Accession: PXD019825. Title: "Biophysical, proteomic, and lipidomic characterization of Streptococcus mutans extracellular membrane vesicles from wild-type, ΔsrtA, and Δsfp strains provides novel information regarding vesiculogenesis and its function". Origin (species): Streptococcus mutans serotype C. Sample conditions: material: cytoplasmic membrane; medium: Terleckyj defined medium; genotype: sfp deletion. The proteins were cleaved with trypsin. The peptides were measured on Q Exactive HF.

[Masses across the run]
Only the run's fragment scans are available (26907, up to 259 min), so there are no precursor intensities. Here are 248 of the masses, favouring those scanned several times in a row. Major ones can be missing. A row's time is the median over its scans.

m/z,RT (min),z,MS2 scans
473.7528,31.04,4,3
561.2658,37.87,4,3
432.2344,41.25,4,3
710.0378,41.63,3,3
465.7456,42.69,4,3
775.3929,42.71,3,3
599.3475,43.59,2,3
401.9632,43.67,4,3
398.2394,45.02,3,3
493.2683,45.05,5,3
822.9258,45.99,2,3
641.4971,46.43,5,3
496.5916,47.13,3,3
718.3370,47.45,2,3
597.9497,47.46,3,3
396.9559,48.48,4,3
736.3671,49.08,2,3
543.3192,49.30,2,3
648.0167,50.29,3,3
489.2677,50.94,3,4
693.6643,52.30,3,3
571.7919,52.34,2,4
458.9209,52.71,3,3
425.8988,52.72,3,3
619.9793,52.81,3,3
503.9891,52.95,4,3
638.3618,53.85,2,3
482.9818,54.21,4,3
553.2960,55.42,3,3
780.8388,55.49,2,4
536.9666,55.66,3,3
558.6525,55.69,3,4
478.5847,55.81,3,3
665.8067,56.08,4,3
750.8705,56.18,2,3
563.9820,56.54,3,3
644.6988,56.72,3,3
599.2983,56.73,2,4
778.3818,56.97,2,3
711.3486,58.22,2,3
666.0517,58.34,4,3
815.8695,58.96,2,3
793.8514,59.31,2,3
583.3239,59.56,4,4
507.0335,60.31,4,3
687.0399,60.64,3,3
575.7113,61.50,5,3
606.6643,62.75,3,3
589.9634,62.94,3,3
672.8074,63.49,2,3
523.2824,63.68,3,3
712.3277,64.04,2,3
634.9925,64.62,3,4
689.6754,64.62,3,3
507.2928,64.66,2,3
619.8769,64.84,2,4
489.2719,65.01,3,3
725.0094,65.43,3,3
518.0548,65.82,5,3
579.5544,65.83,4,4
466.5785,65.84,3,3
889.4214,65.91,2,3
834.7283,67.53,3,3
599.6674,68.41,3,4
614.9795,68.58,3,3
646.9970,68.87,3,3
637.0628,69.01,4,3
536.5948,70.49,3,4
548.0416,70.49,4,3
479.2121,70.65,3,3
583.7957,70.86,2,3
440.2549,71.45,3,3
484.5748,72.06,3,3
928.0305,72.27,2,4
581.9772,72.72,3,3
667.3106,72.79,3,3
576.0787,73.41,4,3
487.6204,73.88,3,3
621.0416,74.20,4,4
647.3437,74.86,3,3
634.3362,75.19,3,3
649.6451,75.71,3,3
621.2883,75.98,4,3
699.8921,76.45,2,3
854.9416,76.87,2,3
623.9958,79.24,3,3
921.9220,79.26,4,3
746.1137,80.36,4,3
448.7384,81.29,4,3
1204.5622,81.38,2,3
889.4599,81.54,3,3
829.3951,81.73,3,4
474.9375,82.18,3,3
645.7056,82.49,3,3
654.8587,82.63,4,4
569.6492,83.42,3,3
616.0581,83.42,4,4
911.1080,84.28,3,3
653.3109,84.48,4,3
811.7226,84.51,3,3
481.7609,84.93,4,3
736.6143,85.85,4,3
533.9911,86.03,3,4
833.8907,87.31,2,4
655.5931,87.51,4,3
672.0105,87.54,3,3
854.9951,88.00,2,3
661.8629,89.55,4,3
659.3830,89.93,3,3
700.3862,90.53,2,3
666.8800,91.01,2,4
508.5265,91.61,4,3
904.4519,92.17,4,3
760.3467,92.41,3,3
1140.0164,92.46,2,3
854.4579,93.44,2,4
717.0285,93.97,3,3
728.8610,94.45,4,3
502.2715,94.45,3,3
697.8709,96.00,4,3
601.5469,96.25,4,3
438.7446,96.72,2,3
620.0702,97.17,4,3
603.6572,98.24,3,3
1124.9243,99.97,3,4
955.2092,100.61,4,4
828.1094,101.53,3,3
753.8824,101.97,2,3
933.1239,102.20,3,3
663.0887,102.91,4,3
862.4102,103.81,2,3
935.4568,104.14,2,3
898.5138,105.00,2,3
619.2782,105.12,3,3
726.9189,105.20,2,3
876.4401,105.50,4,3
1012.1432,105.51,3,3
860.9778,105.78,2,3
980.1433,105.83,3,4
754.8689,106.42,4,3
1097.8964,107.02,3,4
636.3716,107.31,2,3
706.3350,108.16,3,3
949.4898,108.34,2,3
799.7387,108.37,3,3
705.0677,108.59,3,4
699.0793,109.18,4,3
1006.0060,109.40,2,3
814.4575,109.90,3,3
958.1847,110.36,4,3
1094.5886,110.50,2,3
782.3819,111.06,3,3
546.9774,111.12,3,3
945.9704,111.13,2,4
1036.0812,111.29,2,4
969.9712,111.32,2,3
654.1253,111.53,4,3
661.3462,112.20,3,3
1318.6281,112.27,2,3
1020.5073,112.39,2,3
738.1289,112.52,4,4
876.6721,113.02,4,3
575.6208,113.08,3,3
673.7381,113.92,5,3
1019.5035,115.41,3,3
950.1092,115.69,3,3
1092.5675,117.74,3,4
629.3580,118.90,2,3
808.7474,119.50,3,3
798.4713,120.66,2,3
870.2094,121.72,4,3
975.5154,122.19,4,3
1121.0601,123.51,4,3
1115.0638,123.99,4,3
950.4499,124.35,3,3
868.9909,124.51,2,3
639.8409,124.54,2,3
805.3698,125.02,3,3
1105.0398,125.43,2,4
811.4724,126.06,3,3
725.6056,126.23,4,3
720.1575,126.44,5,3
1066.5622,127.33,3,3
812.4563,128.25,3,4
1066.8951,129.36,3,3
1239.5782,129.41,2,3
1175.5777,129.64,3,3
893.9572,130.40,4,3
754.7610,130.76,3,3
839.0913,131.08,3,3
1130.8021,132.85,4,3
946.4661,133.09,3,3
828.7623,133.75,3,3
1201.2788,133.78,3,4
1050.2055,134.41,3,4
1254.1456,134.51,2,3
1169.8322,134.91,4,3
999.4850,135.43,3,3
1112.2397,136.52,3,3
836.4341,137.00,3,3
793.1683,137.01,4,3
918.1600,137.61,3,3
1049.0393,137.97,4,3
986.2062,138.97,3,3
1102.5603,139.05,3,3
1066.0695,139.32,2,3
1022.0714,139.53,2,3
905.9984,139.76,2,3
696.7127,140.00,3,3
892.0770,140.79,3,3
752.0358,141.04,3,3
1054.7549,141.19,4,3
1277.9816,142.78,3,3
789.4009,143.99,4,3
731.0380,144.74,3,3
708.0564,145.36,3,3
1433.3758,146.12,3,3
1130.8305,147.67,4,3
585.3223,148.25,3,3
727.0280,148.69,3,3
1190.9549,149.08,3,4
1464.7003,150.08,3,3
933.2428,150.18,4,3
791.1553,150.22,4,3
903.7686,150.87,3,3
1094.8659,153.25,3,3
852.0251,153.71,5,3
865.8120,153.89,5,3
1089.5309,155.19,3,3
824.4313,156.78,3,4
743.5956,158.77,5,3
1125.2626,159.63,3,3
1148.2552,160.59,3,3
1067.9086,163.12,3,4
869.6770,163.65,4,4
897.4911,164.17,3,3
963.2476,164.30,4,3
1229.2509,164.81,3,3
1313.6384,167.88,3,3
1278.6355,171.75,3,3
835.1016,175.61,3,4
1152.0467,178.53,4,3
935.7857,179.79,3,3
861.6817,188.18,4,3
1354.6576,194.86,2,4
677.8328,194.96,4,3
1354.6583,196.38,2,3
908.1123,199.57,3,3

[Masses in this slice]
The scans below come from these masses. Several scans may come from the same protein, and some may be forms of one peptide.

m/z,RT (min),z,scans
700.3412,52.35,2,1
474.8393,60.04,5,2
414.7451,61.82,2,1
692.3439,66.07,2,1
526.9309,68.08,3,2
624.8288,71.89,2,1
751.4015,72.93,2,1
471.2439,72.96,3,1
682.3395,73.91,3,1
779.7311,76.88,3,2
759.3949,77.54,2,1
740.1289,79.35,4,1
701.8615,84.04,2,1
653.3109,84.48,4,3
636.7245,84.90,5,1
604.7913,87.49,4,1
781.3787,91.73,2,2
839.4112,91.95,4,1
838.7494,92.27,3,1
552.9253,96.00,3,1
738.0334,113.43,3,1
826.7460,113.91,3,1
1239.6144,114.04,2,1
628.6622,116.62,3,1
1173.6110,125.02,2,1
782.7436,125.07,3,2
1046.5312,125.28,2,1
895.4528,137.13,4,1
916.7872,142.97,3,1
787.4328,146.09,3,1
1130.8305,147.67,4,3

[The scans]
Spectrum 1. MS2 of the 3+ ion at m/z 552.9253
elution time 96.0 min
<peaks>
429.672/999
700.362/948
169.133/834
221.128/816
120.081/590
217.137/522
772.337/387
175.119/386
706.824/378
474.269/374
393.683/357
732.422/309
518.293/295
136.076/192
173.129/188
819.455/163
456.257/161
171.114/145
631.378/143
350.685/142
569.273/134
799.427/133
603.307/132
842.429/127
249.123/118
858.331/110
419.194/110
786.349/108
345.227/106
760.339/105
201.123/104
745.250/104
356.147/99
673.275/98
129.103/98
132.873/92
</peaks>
Peaks accounted for: 175.119 is y1 +R | 345.227 is y3 +VA | 474.269 is y4 +E | 603.307 is y5 +E | 700.362 is y6 +P | 350.685 is y6++ | 799.427 is y7 +V | 706.824 is y12++ | 772.337 is y13++ +M | 858.331 is b7 | 456.257 is y4-H2O | 217.137 is a2 | 171.114 is internal-VA | 356.147 is internal-PEE | 120.081 is imm. F
Candidate: IMFEIADVPEEVAR + a calcium ion in place of two protons (+37.947 Da) (site open) (prob. 0.90)

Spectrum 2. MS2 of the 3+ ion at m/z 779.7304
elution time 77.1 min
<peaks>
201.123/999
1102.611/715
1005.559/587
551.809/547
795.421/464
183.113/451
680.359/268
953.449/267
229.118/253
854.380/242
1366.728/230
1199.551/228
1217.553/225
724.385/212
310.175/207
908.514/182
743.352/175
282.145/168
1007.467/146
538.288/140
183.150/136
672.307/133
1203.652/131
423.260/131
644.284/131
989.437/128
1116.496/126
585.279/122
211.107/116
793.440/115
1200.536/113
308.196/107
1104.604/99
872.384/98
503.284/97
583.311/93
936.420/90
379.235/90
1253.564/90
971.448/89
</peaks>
Peaks accounted for: 310.175 is y2 +YK | 423.260 is y3 +L | 538.288 is y4 +D | 724.385 is y6 +SV | 795.421 is y7 +A | 908.514 is y8 +I | 1005.559 is y9 +P | 503.284 is y9++ | 1102.611 is y10 +P | 551.809 is y10++ | 1203.652 is y11 +T | 1366.728 is y12 +Y | 229.118 is b2 +EV | 872.384 is b8 | 971.448 is b9 +V | 211.107 is b2-H2O | 282.145 is b3-H2O | 854.380 is b8-H2O | 953.449 is b9-H2O | 1116.496 is b10-H2O | 1217.553 is b11-H2O | 201.123 is a2 | 308.196 is internal-PPI | 379.235 is internal-PPIA | 583.311 is internal-PIASVD
Candidate: EVASGYQHVYTPPIASVDLYK (prob. 0.99)

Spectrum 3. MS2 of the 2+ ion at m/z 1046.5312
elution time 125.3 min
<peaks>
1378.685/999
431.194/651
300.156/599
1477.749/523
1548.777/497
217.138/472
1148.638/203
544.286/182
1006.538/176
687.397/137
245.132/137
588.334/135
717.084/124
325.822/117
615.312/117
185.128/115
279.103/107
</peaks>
Peaks accounted for: 588.334 is y6 | 687.397 is y7 +V | 1006.538 is y10 +AFT | 1148.638 is y12 +AA | 1378.685 is y14 +N[+0.9840]D | 1477.749 is y15 +V | 1548.777 is y16 +A | 245.132 is b2 +ML | 431.194 is b4 +AD | 544.286 is b5 +L | 615.312 is b6 +A | 217.138 is a2 | 185.128 is internal-LA | 300.156 is internal-LAD
Candidate: MLADLAVN[+0.9840]DAAAFTVLADAAK (prob. 0.85)

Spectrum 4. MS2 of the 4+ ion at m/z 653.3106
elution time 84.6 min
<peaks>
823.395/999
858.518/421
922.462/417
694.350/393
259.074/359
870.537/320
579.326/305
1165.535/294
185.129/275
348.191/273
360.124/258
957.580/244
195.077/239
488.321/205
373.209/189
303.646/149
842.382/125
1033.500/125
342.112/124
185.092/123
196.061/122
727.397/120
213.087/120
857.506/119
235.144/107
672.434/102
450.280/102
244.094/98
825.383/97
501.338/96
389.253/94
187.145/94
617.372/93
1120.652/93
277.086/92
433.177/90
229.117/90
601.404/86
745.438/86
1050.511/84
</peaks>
Peaks accounted for: 450.280 is y3 +FKR | 579.326 is y4 +E | 694.350 is y5 +D | 823.395 is y6 +E | 922.462 is y7 +V | 1050.511 is y8 +Q | 1165.535 is y9 +D | 277.086 is b2 +EM[+15.9949] | 1033.500 is y8-NH3 | 213.087 is b2-CH4SO | 259.074 is b2-H2O | 360.124 is b3-H2O | 185.129 is internal-AL | 229.117 is internal-LD | 244.094 is internal-DQ | 348.191 is internal-TFV
Candidate: EM[+15.9949]TLNDGHTFVALDQVEDEFKR (prob. 0.90)

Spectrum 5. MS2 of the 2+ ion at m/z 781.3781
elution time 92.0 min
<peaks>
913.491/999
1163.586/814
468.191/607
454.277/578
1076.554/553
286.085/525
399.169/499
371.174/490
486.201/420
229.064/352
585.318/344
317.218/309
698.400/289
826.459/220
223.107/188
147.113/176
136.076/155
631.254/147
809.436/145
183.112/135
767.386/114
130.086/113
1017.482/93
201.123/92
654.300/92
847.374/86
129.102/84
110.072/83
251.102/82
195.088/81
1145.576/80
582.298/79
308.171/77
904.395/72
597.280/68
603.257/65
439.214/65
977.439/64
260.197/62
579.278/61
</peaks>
Peaks accounted for: 147.113 is y1 +K | 260.197 is y2 +L | 317.218 is y3 +G | 454.277 is y4 +H | 585.318 is y5 +M | 698.400 is y6 +L | 826.459 is y7 +Q | 913.491 is y8 +S | 1076.554 is y9 +Y | 1163.586 is y10 +S | 582.298 is y10++ | 229.064 is b2 +MN[-17.0265] | 286.085 is b3 +G | 399.169 is b4 +L | 486.201 is b5 +S | 977.439 is b9 | 129.102 is y1-H2O | 130.086 is y1-NH3 | 809.436 is y7-NH3 | 1145.576 is y10-H2O | 468.191 is b5-H2O | 631.254 is b6-H2O | 371.174 is a4 | 183.112 is internal-LS-H2O | 195.088 is internal-HG | 201.123 is internal-LS | 223.107 is internal-SY-CO | 251.102 is internal-SY | 308.171 is internal-HGL | 439.214 is internal-LMHG | 110.072 is imm. H | 136.076 is imm. Y
Candidate: MN[-17.0265]GLSYSQLMHGLK (prob. 0.70)

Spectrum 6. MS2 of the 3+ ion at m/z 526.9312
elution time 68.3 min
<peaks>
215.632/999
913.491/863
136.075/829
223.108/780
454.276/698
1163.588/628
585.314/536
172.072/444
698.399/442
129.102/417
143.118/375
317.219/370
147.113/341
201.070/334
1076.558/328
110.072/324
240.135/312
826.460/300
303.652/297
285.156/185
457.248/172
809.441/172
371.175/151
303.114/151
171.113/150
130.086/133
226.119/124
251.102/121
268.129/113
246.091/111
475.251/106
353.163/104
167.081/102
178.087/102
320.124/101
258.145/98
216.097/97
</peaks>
Peaks accounted for: 147.113 is y1 +K | 317.219 is y3 +GL | 454.276 is y4 +H | 585.314 is y5 +M | 698.399 is y6 +L | 826.460 is y7 +Q | 913.491 is y8 +S | 457.248 is y8++ | 1076.558 is y9 +Y | 1163.588 is y10 +S | 246.091 is b2 +MN | 303.114 is b3 +G | 129.102 is y1-H2O | 130.086 is y1-NH3 | 809.441 is y7-NH3 | 143.118 is internal-GL-CO | 171.113 is internal-GL | 172.072 is internal-NG | 216.097 is internal-SQ | 223.108 is internal-SY-CO | 240.135 is internal-GLS-H2O | 251.102 is internal-SY | 258.145 is internal-GLS | 285.156 is internal-NGL | 110.072 is imm. H | 136.075 is imm. Y
Candidate: MNGLSYSQLMHGLK (prob. 0.99)

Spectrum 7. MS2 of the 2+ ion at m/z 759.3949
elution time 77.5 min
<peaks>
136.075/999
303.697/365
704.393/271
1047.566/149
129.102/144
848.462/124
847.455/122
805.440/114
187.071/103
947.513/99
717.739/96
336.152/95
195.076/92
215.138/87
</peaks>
Peaks accounted for: 704.393 is y6 | 805.440 is y7 +T | 1047.566 is y9 +EL | 187.071 is b2 +GE | 129.102 is y1-H2O
Candidate: GEANVELTPELAFK (prob. 0.90)

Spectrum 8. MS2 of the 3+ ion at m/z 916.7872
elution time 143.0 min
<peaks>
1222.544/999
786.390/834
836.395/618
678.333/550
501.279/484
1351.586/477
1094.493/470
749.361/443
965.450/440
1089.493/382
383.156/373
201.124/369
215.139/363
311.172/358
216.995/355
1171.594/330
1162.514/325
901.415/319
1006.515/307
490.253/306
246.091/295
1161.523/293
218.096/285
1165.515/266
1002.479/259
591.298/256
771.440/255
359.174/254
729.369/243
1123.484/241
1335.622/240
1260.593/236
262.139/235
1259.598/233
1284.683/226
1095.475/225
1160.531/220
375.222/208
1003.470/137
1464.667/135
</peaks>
Peaks accounted for: 262.139 is y2 +DK | 375.222 is y3 +L | 490.253 is y4 +D | 591.298 is y5 +T | 678.333 is y6 +S | 749.361 is y7 +A | 836.395 is y8 +S | 965.450 is y9 +E | 1094.493 is y10 +E | 1165.515 is y11 +A | 1222.544 is y12 +G | 1351.586 is y13 +E | 1464.667 is y14 +I | 1171.594 is b11 | 1284.683 is b12 +I | 383.156 is b4-H2O | 1006.515 is b10-H2O | 201.124 is a2 | 311.172 is internal-PVN
Candidate: EVGDLPVNVTFIIEGAEESASTDLDK (prob. 0.99)

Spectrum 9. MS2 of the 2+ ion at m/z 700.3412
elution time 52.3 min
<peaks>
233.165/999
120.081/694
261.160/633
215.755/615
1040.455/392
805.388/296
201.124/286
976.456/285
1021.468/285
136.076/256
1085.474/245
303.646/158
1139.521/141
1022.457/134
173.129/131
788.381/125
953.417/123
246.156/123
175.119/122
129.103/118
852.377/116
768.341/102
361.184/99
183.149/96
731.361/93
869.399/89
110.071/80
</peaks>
Peaks accounted for: 852.377 is y8 | 953.417 is y9 +T | 1040.455 is y10 +S | 1139.521 is y11 +V | 261.160 is b2 +FL | 129.103 is y1-H2O | 731.361 is y7-CH4SO | 788.381 is y8-CH4SO | 976.456 is y10-CH4SO | 1022.457 is y10-H2O | 233.165 is a2 | 120.081 is imm. F
Candidate: FLVSTGSDLEGM[+15.9949]K (prob. 0.90)

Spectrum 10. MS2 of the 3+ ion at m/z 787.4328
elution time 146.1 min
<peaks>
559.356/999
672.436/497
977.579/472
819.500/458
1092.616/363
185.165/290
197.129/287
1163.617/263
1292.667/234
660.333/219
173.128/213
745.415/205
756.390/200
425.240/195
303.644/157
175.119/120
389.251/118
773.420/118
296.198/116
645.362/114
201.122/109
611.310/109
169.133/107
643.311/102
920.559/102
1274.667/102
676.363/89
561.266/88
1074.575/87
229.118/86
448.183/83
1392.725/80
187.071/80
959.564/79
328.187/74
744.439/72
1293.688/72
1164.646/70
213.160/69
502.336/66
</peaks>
Peaks accounted for: 175.119 is y1 +R | 389.251 is y3 +IT | 502.336 is y4 +I | 559.356 is y5 +G | 672.436 is y6 +L | 819.500 is y7 +F | 920.559 is y8 +T | 977.579 is y9 +G | 1092.616 is y10 +D | 1074.575 is y20++ | 213.160 is b2 +LV | 328.187 is b3 +D | 660.333 is b6 +ANF | 773.420 is b7 +L | 959.564 is y9-H2O | 1274.667 is y12-H2O | 643.311 is b6-NH3 | 756.390 is b7-NH3 | 185.165 is a2 | 169.133 is internal-PV-CO | 187.071 is internal-DA | 197.129 is internal-PV | 201.122 is internal-VE-CO | 229.118 is internal-VE | 296.198 is internal-PVV | 425.240 is internal-PVVE | 448.183 is internal-DANF
Candidate: LVDANFLPVVEADGTFLGIITR (prob. 0.99)

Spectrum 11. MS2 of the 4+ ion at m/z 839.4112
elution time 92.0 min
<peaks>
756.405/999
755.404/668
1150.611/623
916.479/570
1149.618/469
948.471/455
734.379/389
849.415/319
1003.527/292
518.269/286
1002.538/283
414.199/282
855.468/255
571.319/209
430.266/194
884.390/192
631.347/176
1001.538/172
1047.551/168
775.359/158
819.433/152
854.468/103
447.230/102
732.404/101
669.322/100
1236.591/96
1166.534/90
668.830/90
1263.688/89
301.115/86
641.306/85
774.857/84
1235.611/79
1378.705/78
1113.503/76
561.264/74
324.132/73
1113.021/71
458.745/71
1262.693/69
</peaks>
Peaks accounted for: none made
Candidate: unassigned
Part of the spectrum fits: EDDLPRPSAQGLGMVVDYPEGLR (3+), giving 571.319 is y5 | 734.379 is y6 | 849.415 is y7 | 1047.551 is y9 | 1235.611 is y11

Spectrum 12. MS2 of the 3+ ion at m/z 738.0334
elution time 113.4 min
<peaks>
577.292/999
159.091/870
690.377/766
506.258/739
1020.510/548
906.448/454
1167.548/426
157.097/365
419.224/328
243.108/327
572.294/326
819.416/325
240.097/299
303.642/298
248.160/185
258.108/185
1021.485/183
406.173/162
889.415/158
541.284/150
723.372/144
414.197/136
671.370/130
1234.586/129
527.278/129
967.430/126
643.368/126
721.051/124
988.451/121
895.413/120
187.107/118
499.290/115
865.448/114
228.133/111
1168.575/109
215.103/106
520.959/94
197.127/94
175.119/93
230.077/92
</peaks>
Peaks accounted for: 248.160 is y2 +TK | 419.224 is y4 +GN | 506.258 is y5 +S | 577.292 is y6 +A | 690.377 is y7 +L | 819.416 is y8 +E | 906.448 is y9 +S | 1167.548 is y11 +FN | 157.097 is b2 +GV | 414.197 is b4 +EQ | 527.278 is b5 +I | 889.415 is y9-NH3 | 865.448 is b8-NH3 | 228.133 is internal-LN | 240.097 is internal-EQ-H2O | 243.108 is internal-NQ | 258.108 is internal-EQ | 406.173 is internal-NQY
Candidate: GVEQILNQYFNSELASGNTK (prob. 0.99)

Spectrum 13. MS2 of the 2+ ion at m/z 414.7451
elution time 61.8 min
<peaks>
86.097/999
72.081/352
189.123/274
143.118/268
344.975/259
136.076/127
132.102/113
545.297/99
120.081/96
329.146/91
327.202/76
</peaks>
Peaks accounted for: 132.102 is y1 +I | 189.123 is y2 +G | 327.202 is b3 +VVQ | 329.146 is internal-QAE | 72.081 is imm. V | 86.097 is imm. L/I
Candidate: VVQAEIGI (prob. 0.90)

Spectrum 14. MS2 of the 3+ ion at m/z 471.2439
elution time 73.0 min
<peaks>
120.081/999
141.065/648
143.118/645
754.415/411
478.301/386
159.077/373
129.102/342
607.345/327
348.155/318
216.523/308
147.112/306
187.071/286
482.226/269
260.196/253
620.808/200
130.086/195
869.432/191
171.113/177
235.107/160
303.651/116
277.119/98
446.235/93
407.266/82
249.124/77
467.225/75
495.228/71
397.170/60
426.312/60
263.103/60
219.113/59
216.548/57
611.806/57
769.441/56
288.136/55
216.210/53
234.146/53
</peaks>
Peaks accounted for: none made
Candidate: unidentified

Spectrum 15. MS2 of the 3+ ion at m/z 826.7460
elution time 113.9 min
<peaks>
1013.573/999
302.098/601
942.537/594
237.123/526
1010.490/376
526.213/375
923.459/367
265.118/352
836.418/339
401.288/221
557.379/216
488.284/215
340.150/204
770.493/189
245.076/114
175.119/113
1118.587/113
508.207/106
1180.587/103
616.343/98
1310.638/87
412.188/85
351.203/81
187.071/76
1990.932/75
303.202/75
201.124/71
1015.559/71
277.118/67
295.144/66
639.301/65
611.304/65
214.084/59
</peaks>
Peaks accounted for: 303.202 is y3 +GVK | 488.284 is y5 +GQ | 616.343 is y6 +Q | 836.418 is y8 +GY | 923.459 is y9 +S | 1010.490 is y10 +S | 1180.587 is y12 +GL | 265.118 is b2 +TY | 412.188 is b3 +F | 1990.932 is b18 | 237.123 is a2
Candidate: TYFFEPALSIEGLSSGYQGQGVK (prob. 0.90)

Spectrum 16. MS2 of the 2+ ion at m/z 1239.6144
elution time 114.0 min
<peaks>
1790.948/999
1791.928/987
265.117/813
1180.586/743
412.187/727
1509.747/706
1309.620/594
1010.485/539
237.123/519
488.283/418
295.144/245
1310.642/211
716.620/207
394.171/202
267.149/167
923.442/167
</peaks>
Same neutral mass as scan 15, in a different charge state and at about the same time. Recurring here: that scan's b2, b3, y5, y9, y10 and y12.
Peaks accounted for: 488.283 is y5 | 923.442 is y9 | 1010.485 is y10 +S | 1180.586 is y12 +GL | 1309.620 is y13 +E | 1509.747 is y15 +SI | 1790.948 is y18 +PAL | 265.117 is b2 +TY | 412.187 is b3 +F | 394.171 is b3-H2O | 237.123 is a2 | 267.149 is internal-FF-CO | 295.144 is internal-FF
Candidate: TYFFEPALSIEGLSSGYQGQGVK (prob. 0.90)

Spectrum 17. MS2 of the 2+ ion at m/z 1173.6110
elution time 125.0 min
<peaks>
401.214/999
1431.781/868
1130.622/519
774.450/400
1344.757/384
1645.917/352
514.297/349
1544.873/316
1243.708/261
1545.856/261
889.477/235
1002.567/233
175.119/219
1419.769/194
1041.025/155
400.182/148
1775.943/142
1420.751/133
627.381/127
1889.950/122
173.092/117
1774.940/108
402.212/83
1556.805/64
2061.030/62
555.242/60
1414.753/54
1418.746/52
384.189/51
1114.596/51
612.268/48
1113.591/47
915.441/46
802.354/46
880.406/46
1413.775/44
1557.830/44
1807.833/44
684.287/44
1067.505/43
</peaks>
Peaks accounted for: 175.119 is y1 +R | 401.214 is y3 +PE | 514.297 is y4 +L | 627.381 is y5 +L | 774.450 is y6 +F | 889.477 is y7 +D | 1002.567 is y8 +L | 1130.622 is y9 +Q | 1243.708 is y10 +I | 1344.757 is y11 +T | 1431.781 is y12 +S | 1544.873 is y13 +L | 1645.917 is y14 +T | 1774.940 is y15 +E | 2061.030 is y18 +GND | 173.092 is b2 +TA | 802.354 is b8 | 915.441 is b9 +L | 384.189 is y3-NH3 | 1113.591 is y9-NH3 | 1413.775 is y12-H2O | 1414.753 is y12-NH3 | 555.242 is b6-NH3 | 684.287 is b7-NH3 | 400.182 is internal-LGND | 1114.596 is y9-NH3 M+1 | 1775.943 is y15 M+1
Candidate: TALGNDETLSTIQLDFLLPER (prob. 0.99)

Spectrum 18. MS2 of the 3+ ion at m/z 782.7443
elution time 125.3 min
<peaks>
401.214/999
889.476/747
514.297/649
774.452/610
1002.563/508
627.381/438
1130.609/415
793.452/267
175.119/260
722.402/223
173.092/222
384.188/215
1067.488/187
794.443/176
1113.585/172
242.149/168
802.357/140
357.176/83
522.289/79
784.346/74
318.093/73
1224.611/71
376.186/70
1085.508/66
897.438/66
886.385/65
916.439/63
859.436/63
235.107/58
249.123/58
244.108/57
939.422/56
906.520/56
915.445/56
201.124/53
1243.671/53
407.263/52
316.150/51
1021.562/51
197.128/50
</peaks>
Same neutral mass as scan 17, at another charge and at about the same time. Shared peaks include scan 17's y1, y3, y4, y5, y6, y7, y8 and y9.
Peaks accounted for: 175.119 is y1 +R | 401.214 is y3 +PE | 514.297 is y4 +L | 627.381 is y5 +L | 774.452 is y6 +F | 889.476 is y7 +D | 1002.563 is y8 +L | 1130.609 is y9 +Q | 173.092 is b2 +TA | 802.357 is b8 | 915.445 is b9 +L | 384.188 is y3-NH3 | 1113.585 is y9-NH3 | 784.346 is b8-H2O | 897.438 is b9-H2O | 1085.508 is b11-H2O | 201.124 is internal-LS | 242.149 is internal-IQ | 357.176 is internal-QLD | 376.186 is internal-LDF
Candidate: TALGNDETLSTIQLDFLLPER (prob. 0.99)

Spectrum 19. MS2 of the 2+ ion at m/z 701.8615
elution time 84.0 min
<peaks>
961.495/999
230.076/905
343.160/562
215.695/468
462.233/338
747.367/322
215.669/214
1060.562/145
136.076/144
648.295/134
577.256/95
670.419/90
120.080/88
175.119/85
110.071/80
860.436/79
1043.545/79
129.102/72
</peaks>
Peaks accounted for: 175.119 is y1 +R | 462.233 is y4 +SAE | 577.256 is y5 +D | 648.295 is y6 +A | 747.367 is y7 +V | 860.436 is y8 +I | 961.495 is y9 +T | 1060.562 is y10 +V | 230.076 is b2 +DN | 343.160 is b3 +L | 1043.545 is y10-NH3
Candidate: DNLVTIVADSAER (prob. 0.99)

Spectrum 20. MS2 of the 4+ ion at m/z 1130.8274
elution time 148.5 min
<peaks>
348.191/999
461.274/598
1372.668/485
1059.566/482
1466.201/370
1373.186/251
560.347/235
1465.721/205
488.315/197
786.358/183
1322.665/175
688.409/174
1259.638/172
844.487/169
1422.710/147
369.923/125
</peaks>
Peaks accounted for: none made
Candidate: no confident match

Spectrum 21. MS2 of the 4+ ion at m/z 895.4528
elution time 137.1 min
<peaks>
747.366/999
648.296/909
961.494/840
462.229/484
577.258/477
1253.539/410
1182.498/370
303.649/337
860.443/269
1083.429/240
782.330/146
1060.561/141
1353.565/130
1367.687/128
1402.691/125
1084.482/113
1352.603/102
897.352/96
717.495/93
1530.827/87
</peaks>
Relative to scan 19, the neutral mass is about 2176.07 Da heavier. The peaks in common include that scan's y4, y5, y6, y7, y8, y9 and y10.
Peaks accounted for: 462.229 is y4 | 577.258 is y5 +D | 648.296 is y6 +A | 747.366 is y7 +V | 860.443 is y8 +I | 961.494 is y9 +T | 1060.561 is y10 +V | 1402.691 is y13 +DNL | 1530.827 is y14 +K | 782.330 is b7 | 897.352 is b8 +D | 1083.429 is b9 +W | 1182.498 is b10 +V | 1253.539 is b11 +A | 1352.603 is b12 +V
Candidate: IDDDSHVDWVAVNGGIIEIKDNLVTIVADSAER (prob. 0.90)

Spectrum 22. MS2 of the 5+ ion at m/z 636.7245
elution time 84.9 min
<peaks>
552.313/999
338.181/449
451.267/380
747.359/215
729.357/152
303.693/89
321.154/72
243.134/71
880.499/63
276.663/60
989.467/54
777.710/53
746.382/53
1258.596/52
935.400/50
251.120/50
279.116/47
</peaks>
Peaks accounted for: 338.181 is y2 +YR | 451.267 is y3 +I | 552.313 is y4 +T | 276.663 is y4++ | 243.134 is b2 +EI | 747.359 is b6 | 321.154 is y2-NH3 | 729.357 is b6-H2O | 989.467 is b8-H2O
Candidate: EIFKNDPYKLELIEEHSEDAGGLTIYR (prob. 0.60)

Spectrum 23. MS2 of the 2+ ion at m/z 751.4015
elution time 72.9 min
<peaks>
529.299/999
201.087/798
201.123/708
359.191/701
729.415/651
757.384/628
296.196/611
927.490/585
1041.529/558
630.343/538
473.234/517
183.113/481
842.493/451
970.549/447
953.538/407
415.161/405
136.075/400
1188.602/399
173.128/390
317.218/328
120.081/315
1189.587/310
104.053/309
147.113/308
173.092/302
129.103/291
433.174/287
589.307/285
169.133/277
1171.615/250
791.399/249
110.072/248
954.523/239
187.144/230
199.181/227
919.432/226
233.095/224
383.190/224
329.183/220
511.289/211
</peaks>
Peaks accounted for: 147.113 is y1 +K | 317.218 is y3 +GL | 529.299 is y5 +PD | 630.343 is y6 +T | 729.415 is y7 +V | 842.493 is y8 +I | 970.549 is y9 +Q | 201.087 is b2 +AE | 433.174 is b4 +MT | 129.103 is y1-H2O | 511.289 is y5-H2O | 953.538 is y9-NH3 | 415.161 is b4-H2O | 173.092 is a2 | 329.183 is internal-TVQ | 383.190 is internal-PDGL | 104.053 is imm. M
Candidate: AEMTVQIVTPDGLK (prob. 0.99)

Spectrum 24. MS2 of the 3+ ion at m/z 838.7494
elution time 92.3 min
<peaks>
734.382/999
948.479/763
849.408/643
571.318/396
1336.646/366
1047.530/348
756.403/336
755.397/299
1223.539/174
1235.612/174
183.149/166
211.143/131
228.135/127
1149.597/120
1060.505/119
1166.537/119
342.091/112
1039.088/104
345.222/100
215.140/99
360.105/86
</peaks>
Peaks accounted for: 345.222 is y3 +GLR | 571.318 is y5 +PE | 734.382 is y6 +Y | 849.408 is y7 +D | 948.479 is y8 +V | 1047.530 is y9 +V | 1235.612 is y11 +GM | 360.105 is b3 +EDD | 1166.537 is b11 | 1336.646 is b13 +LG | 342.091 is b3-H2O | 183.149 is internal-LP-CO | 211.143 is internal-LP | 228.135 is internal-GLG
Candidate: EDDLPRPSAQGLGMVVDYPEGLR (prob. 0.90)

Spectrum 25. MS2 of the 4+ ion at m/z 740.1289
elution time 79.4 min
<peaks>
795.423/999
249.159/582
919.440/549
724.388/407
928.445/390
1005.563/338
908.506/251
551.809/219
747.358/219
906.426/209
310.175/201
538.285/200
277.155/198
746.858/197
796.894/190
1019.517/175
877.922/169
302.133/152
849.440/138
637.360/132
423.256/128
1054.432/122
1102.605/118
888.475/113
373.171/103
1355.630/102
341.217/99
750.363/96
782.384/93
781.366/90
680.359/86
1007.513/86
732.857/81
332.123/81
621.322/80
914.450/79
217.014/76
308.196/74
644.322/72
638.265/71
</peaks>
Relative to scan 2, this peptide measures about 620.32 Da heavier. The peaks in common include scan 2's y3, y4, y6, y7, y8, y9, y10 and y10++. Shifted by that mass: that scan's b2 to 849.440 (b7 here).
Peaks accounted for: 310.175 is y2 +YK | 423.256 is y3 +L | 538.285 is y4 +D | 637.360 is y5 +V | 724.388 is y6 +S | 795.423 is y7 +A | 908.506 is y8 +I | 1005.563 is y9 +P | 1102.605 is y10 +P | 551.809 is y10++ | 1019.517 is y18++ | 277.155 is b2 +YI | 621.322 is b5 +TDK | 750.363 is b6 +E | 849.440 is b7 +V | 1007.513 is b9 +AS | 1355.630 is b12 +GYQ | 746.858 is b13++ +H | 877.922 is b15++ +VY | 928.445 is b16++ +T | 919.440 is b16-H2O++ | 249.159 is a2 | 302.133 is internal-SVD | 308.196 is internal-PPI | 373.171 is internal-DKE | 747.358 is b13++ M+1
Candidate: YITDKEVASGYQHVYTPPIASVDLYK (prob. 0.99)

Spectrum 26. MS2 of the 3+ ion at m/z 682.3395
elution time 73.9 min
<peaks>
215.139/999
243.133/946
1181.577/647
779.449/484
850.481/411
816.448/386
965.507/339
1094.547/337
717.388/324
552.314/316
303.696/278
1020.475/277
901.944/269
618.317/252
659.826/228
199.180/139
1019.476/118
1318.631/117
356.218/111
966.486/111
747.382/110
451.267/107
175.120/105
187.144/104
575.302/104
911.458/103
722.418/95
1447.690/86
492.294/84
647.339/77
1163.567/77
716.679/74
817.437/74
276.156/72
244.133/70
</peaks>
Peaks accounted for: 175.120 is y1 +R | 451.267 is y3 +IY | 552.314 is y4 +T | 722.418 is y6 +GL | 779.449 is y7 +G | 850.481 is y8 +A | 965.507 is y9 +D | 1094.547 is y10 +E | 1181.577 is y11 +S | 1318.631 is y12 +H | 659.826 is y12++ | 1447.690 is y13 +E | 901.944 is y16++ +LIE | 966.486 is y17++ +E | 243.133 is b2 +LE | 356.218 is b3 +L | 1163.567 is y11-H2O | 215.139 is a2
Candidate: LELIEEHSEDAGGLTIYR (prob. 0.90)

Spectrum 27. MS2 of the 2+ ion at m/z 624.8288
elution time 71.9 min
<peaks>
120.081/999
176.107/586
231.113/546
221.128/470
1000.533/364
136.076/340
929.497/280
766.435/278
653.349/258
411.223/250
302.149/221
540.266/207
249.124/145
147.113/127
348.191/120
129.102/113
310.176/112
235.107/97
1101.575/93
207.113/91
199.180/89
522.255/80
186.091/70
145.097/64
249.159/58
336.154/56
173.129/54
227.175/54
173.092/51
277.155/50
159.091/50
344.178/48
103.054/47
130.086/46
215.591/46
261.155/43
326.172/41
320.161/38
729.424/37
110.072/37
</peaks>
Peaks accounted for: 147.113 is y1 +K | 310.176 is y2 +Y | 411.223 is y3 +T | 540.266 is y4 +E | 653.349 is y5 +I | 766.435 is y6 +L | 929.497 is y7 +Y | 1000.533 is y8 +A | 1101.575 is y9 +T | 249.124 is b2 +FT | 320.161 is b3 +A | 129.102 is y1-H2O | 130.086 is y1-NH3 | 522.255 is y4-H2O | 231.113 is b2-H2O | 302.149 is b3-H2O | 221.128 is a2 | 145.097 is internal-TA-CO | 173.092 is internal-TA | 199.180 is internal-LI-CO | 207.113 is internal-AY-CO | 227.175 is internal-LI | 235.107 is internal-AY | 249.159 is internal-YL-CO | 277.155 is internal-YL | 326.172 is internal-IET-H2O | 336.154 is internal-TAY | 344.178 is internal-IET | 348.191 is internal-AYL | 120.081 is imm. F | 136.076 is imm. Y
Candidate: FTAYLIETYK (prob. 0.99)

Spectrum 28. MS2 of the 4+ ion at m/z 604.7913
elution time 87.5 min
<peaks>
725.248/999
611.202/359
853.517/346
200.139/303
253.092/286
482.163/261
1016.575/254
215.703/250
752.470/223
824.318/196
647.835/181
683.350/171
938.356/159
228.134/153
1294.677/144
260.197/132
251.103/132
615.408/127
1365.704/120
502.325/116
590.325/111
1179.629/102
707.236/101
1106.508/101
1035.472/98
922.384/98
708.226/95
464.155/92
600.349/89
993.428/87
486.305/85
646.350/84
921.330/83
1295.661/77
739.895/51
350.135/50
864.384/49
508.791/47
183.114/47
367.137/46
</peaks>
Peaks accounted for: 260.197 is y2 +IK | 502.325 is y4 +EL | 615.408 is y5 +I | 752.470 is y6 +H | 853.517 is y7 +T | 1016.575 is y8 +Y | 508.791 is y8++ | 1179.629 is y9 +Y | 590.325 is y9++ | 1294.677 is y10 +D | 647.835 is y10++ | 1365.704 is y11 +A | 683.350 is y11++ | 739.895 is y12++ +L | 253.092 is b2 +DH | 367.137 is b4 +GG | 482.163 is b5 +D | 611.202 is b6 +E | 725.248 is b7 +N | 824.318 is b8 +V | 938.356 is b9 +N | 464.155 is b5-H2O | 707.236 is b7-H2O | 708.226 is b7-NH3 | 921.330 is b9-NH3 | 200.139 is internal-NL-CO | 228.134 is internal-NL | 350.135 is internal-ADY
Candidate: DHGGDENVNLADYYTHIELIK (prob. 0.99)

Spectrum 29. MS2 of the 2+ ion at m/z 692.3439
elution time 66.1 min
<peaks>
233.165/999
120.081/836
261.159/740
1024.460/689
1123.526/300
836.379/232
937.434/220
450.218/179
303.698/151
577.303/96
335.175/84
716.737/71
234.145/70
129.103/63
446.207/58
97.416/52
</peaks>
Relative to scan 9, this peptide measures about 15.99 Da lighter. The peaks in common include that scan's b2. Shifted by that mass: scan 9's y8 to 836.379, y9 to 937.434, y10 to 1024.460, y11 to 1123.526.
Peaks accounted for: 335.175 is y3 +GMK | 577.303 is y5 +LE | 836.379 is y8 +GSD | 937.434 is y9 +T | 1024.460 is y10 +S | 1123.526 is y11 +V | 261.159 is b2 +FL | 129.103 is y1-H2O | 446.207 is y4-H2O | 233.165 is a2 | 120.081 is imm. F
Candidate: FLVSTGSDLEGMK (prob. 0.99)

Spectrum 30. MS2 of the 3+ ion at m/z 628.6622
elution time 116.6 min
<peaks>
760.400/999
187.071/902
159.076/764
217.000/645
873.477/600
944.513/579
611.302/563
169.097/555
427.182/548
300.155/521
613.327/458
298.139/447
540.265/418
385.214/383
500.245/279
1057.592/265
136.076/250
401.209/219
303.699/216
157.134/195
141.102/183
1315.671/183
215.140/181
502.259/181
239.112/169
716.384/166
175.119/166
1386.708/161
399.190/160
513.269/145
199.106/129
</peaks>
Peaks accounted for: 385.214 is y3 +THK | 500.245 is y4 +D | 613.327 is y5 +I | 760.400 is y6 +F | 873.477 is y7 +I | 944.513 is y8 +A | 1057.592 is y9 +L | 1315.671 is y11 +EE | 1386.708 is y12 +A | 187.071 is b2 +DA | 300.155 is b3 +L | 401.209 is b4 +T | 159.076 is a2 | 141.102 is internal-PA-CO | 169.097 is internal-PA | 199.106 is internal-TP | 239.112 is internal-TH | 298.139 is internal-PAE | 427.182 is internal-PAEE | 540.265 is internal-PAEEL | 611.302 is internal-PAEELA
Candidate: DALTPAEELAIFIDTHK (prob. 0.99)

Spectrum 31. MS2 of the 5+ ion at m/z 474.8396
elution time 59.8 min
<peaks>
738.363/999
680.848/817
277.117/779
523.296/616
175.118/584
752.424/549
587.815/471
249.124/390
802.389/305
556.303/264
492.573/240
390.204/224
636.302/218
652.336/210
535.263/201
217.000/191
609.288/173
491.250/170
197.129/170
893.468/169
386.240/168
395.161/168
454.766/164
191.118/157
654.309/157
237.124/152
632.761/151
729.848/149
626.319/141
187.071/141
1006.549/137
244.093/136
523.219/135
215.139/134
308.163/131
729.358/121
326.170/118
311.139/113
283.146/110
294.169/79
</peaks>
Peaks accounted for: 175.118 is y1 +R | 556.303 is y4 +MIH | 752.424 is y6 +PV | 454.766 is y7++ +R | 523.296 is y8++ +H | 587.815 is y9++ +E | 652.336 is y10++ +E | 680.848 is y11++ +G | 738.363 is y12++ +D | 492.573 is y12+++ | 802.389 is y14++ +GA | 535.263 is y14+++ | 277.117 is b2 +FE | 390.204 is b3 +L | 491.250 is b4 +T | 654.309 is b5 +Y | 294.169 is y2-H2O | 729.358 is y12-H2O++ | 729.848 is y12-NH3++ | 636.302 is b5-H2O | 249.124 is a2 | 626.319 is a5 | 187.071 is internal-AD | 197.129 is internal-PV | 215.139 is internal-LT | 244.093 is internal-GAD
Candidate: FELTYIGADGEEHRPVMIHR (prob. 0.99)

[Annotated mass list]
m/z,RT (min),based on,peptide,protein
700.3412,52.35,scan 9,FLVSTGSDLEGM[+15.9949]K,glmM
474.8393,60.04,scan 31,FELTYIGADGEEHRPVMIHR,thrS
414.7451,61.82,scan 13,VVQAEIGI,a variant or close relative of glmM
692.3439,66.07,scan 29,FLVSTGSDLEGMK,glmM
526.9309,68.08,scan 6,MNGLSYSQLMHGLK,rplT
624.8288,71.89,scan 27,FTAYLIETYK,thrS
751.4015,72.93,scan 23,AEMTVQIVTPDGLK,atpC
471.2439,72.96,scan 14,unknown,-
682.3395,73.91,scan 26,LELIEEHSEDAGGLTIYR,thrS
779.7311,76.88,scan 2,EVASGYQHVYTPPIASVDLYK,thrS
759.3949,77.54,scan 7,GEANVELTPELAFK,glmM
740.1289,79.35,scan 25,YITDKEVASGYQHVYTPPIASVDLYK,thrS
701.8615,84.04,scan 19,DNLVTIVADSAER,atpC
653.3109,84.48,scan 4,EM[+15.9949]TLNDGHTFVALDQVEDEFKR,thrS
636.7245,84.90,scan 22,EIFKNDPYKLELIEEHSEDAGGLTIYR (uncertain),"thrS, if the peptide is right"
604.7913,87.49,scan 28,DHGGDENVNLADYYTHIELIK,M20/M25/M40 family metallo-hydrolase (A0AAX1K211)
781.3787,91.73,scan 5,MN[-17.0265]GLSYSQLMHGLK (uncertain),"rplT, if the peptide is right"
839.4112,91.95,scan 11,unknown,-
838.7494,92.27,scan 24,EDDLPRPSAQGLGMVVDYPEGLR,glmM
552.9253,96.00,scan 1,"IMFEIADVPEEVAR, carrying a calcium ion in place of two protons (+37.947 Da) at an undetermined site",rplP
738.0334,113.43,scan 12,GVEQILNQYFNSELASGNTK,pbp2b
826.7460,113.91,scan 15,TYFFEPALSIEGLSSGYQGQGVK,M20/M25/M40 family metallo-hydrolase (A0AAX1K211)
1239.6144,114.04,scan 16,TYFFEPALSIEGLSSGYQGQGVK,M20/M25/M40 family metallo-hydrolase (A0AAX1K211)
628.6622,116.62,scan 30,DALTPAEELAIFIDTHK,CBS domain-containing protein (A0AAX1K2S9)
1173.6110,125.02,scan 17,TALGNDETLSTIQLDFLLPER,thrS
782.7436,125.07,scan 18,TALGNDETLSTIQLDFLLPER,thrS
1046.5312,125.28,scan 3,MLADLAVN[+0.9840]DAAAFTVLADAAK,rplT
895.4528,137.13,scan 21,IDDDSHVDWVAVNGGIIEIKDNLVTIVADSAER,atpC
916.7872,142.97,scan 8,EVGDLPVNVTFIIEGAEESASTDLDK,M20/M25/M40 family metallo-hydrolase (A0AAX1K211)
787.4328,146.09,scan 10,LVDANFLPVVEADGTFLGIITR,CBS domain-containing protein (A0AAX1K2S9)
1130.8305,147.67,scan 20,unknown,-

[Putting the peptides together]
- Scans 2, 4, 17, 18, 25, 26, 27 and 31: 7 peptides of Threonine--tRNA ligase (thrS, Q8DT12). These scans cover residues 156-173, 280-305, 380-401, 478-518 and 527-536 of its 649 residues. Scan 22 may belong here too.
- Scans 3 and 6: 2 peptides of Large ribosomal subunit protein bL20 (rplT, Q8DV20). These scans cover residues 71-84 and 94-114 of its 119 residues. Scan 5 may belong here too.
- Scans 7, 9, 13, 24 and 29: 4 peptides of Phosphoglucosamine mutase (glmM, Q8DTC6) or of its close relatives.
- Scans 8, 15, 16 and 28: 3 peptides of M20/M25/M40 family metallo-hydrolase (IGS65_008925, A0AAX1K211). These scans cover residues 141-166, 298-320 and 430-450 of its 457 residues.
- Scans 10 and 30: 2 peptides of CBS domain-containing protein (IGS65_000205, A0AAX1K2S9). These scans cover residues 16-32 and 109-130 of its 153 residues.
- Scans 19, 21 and 23: 3 peptides of ATP synthase epsilon chain (atpC, P95790). These scans cover residues 2-15 and 55-87 of its 138 residues.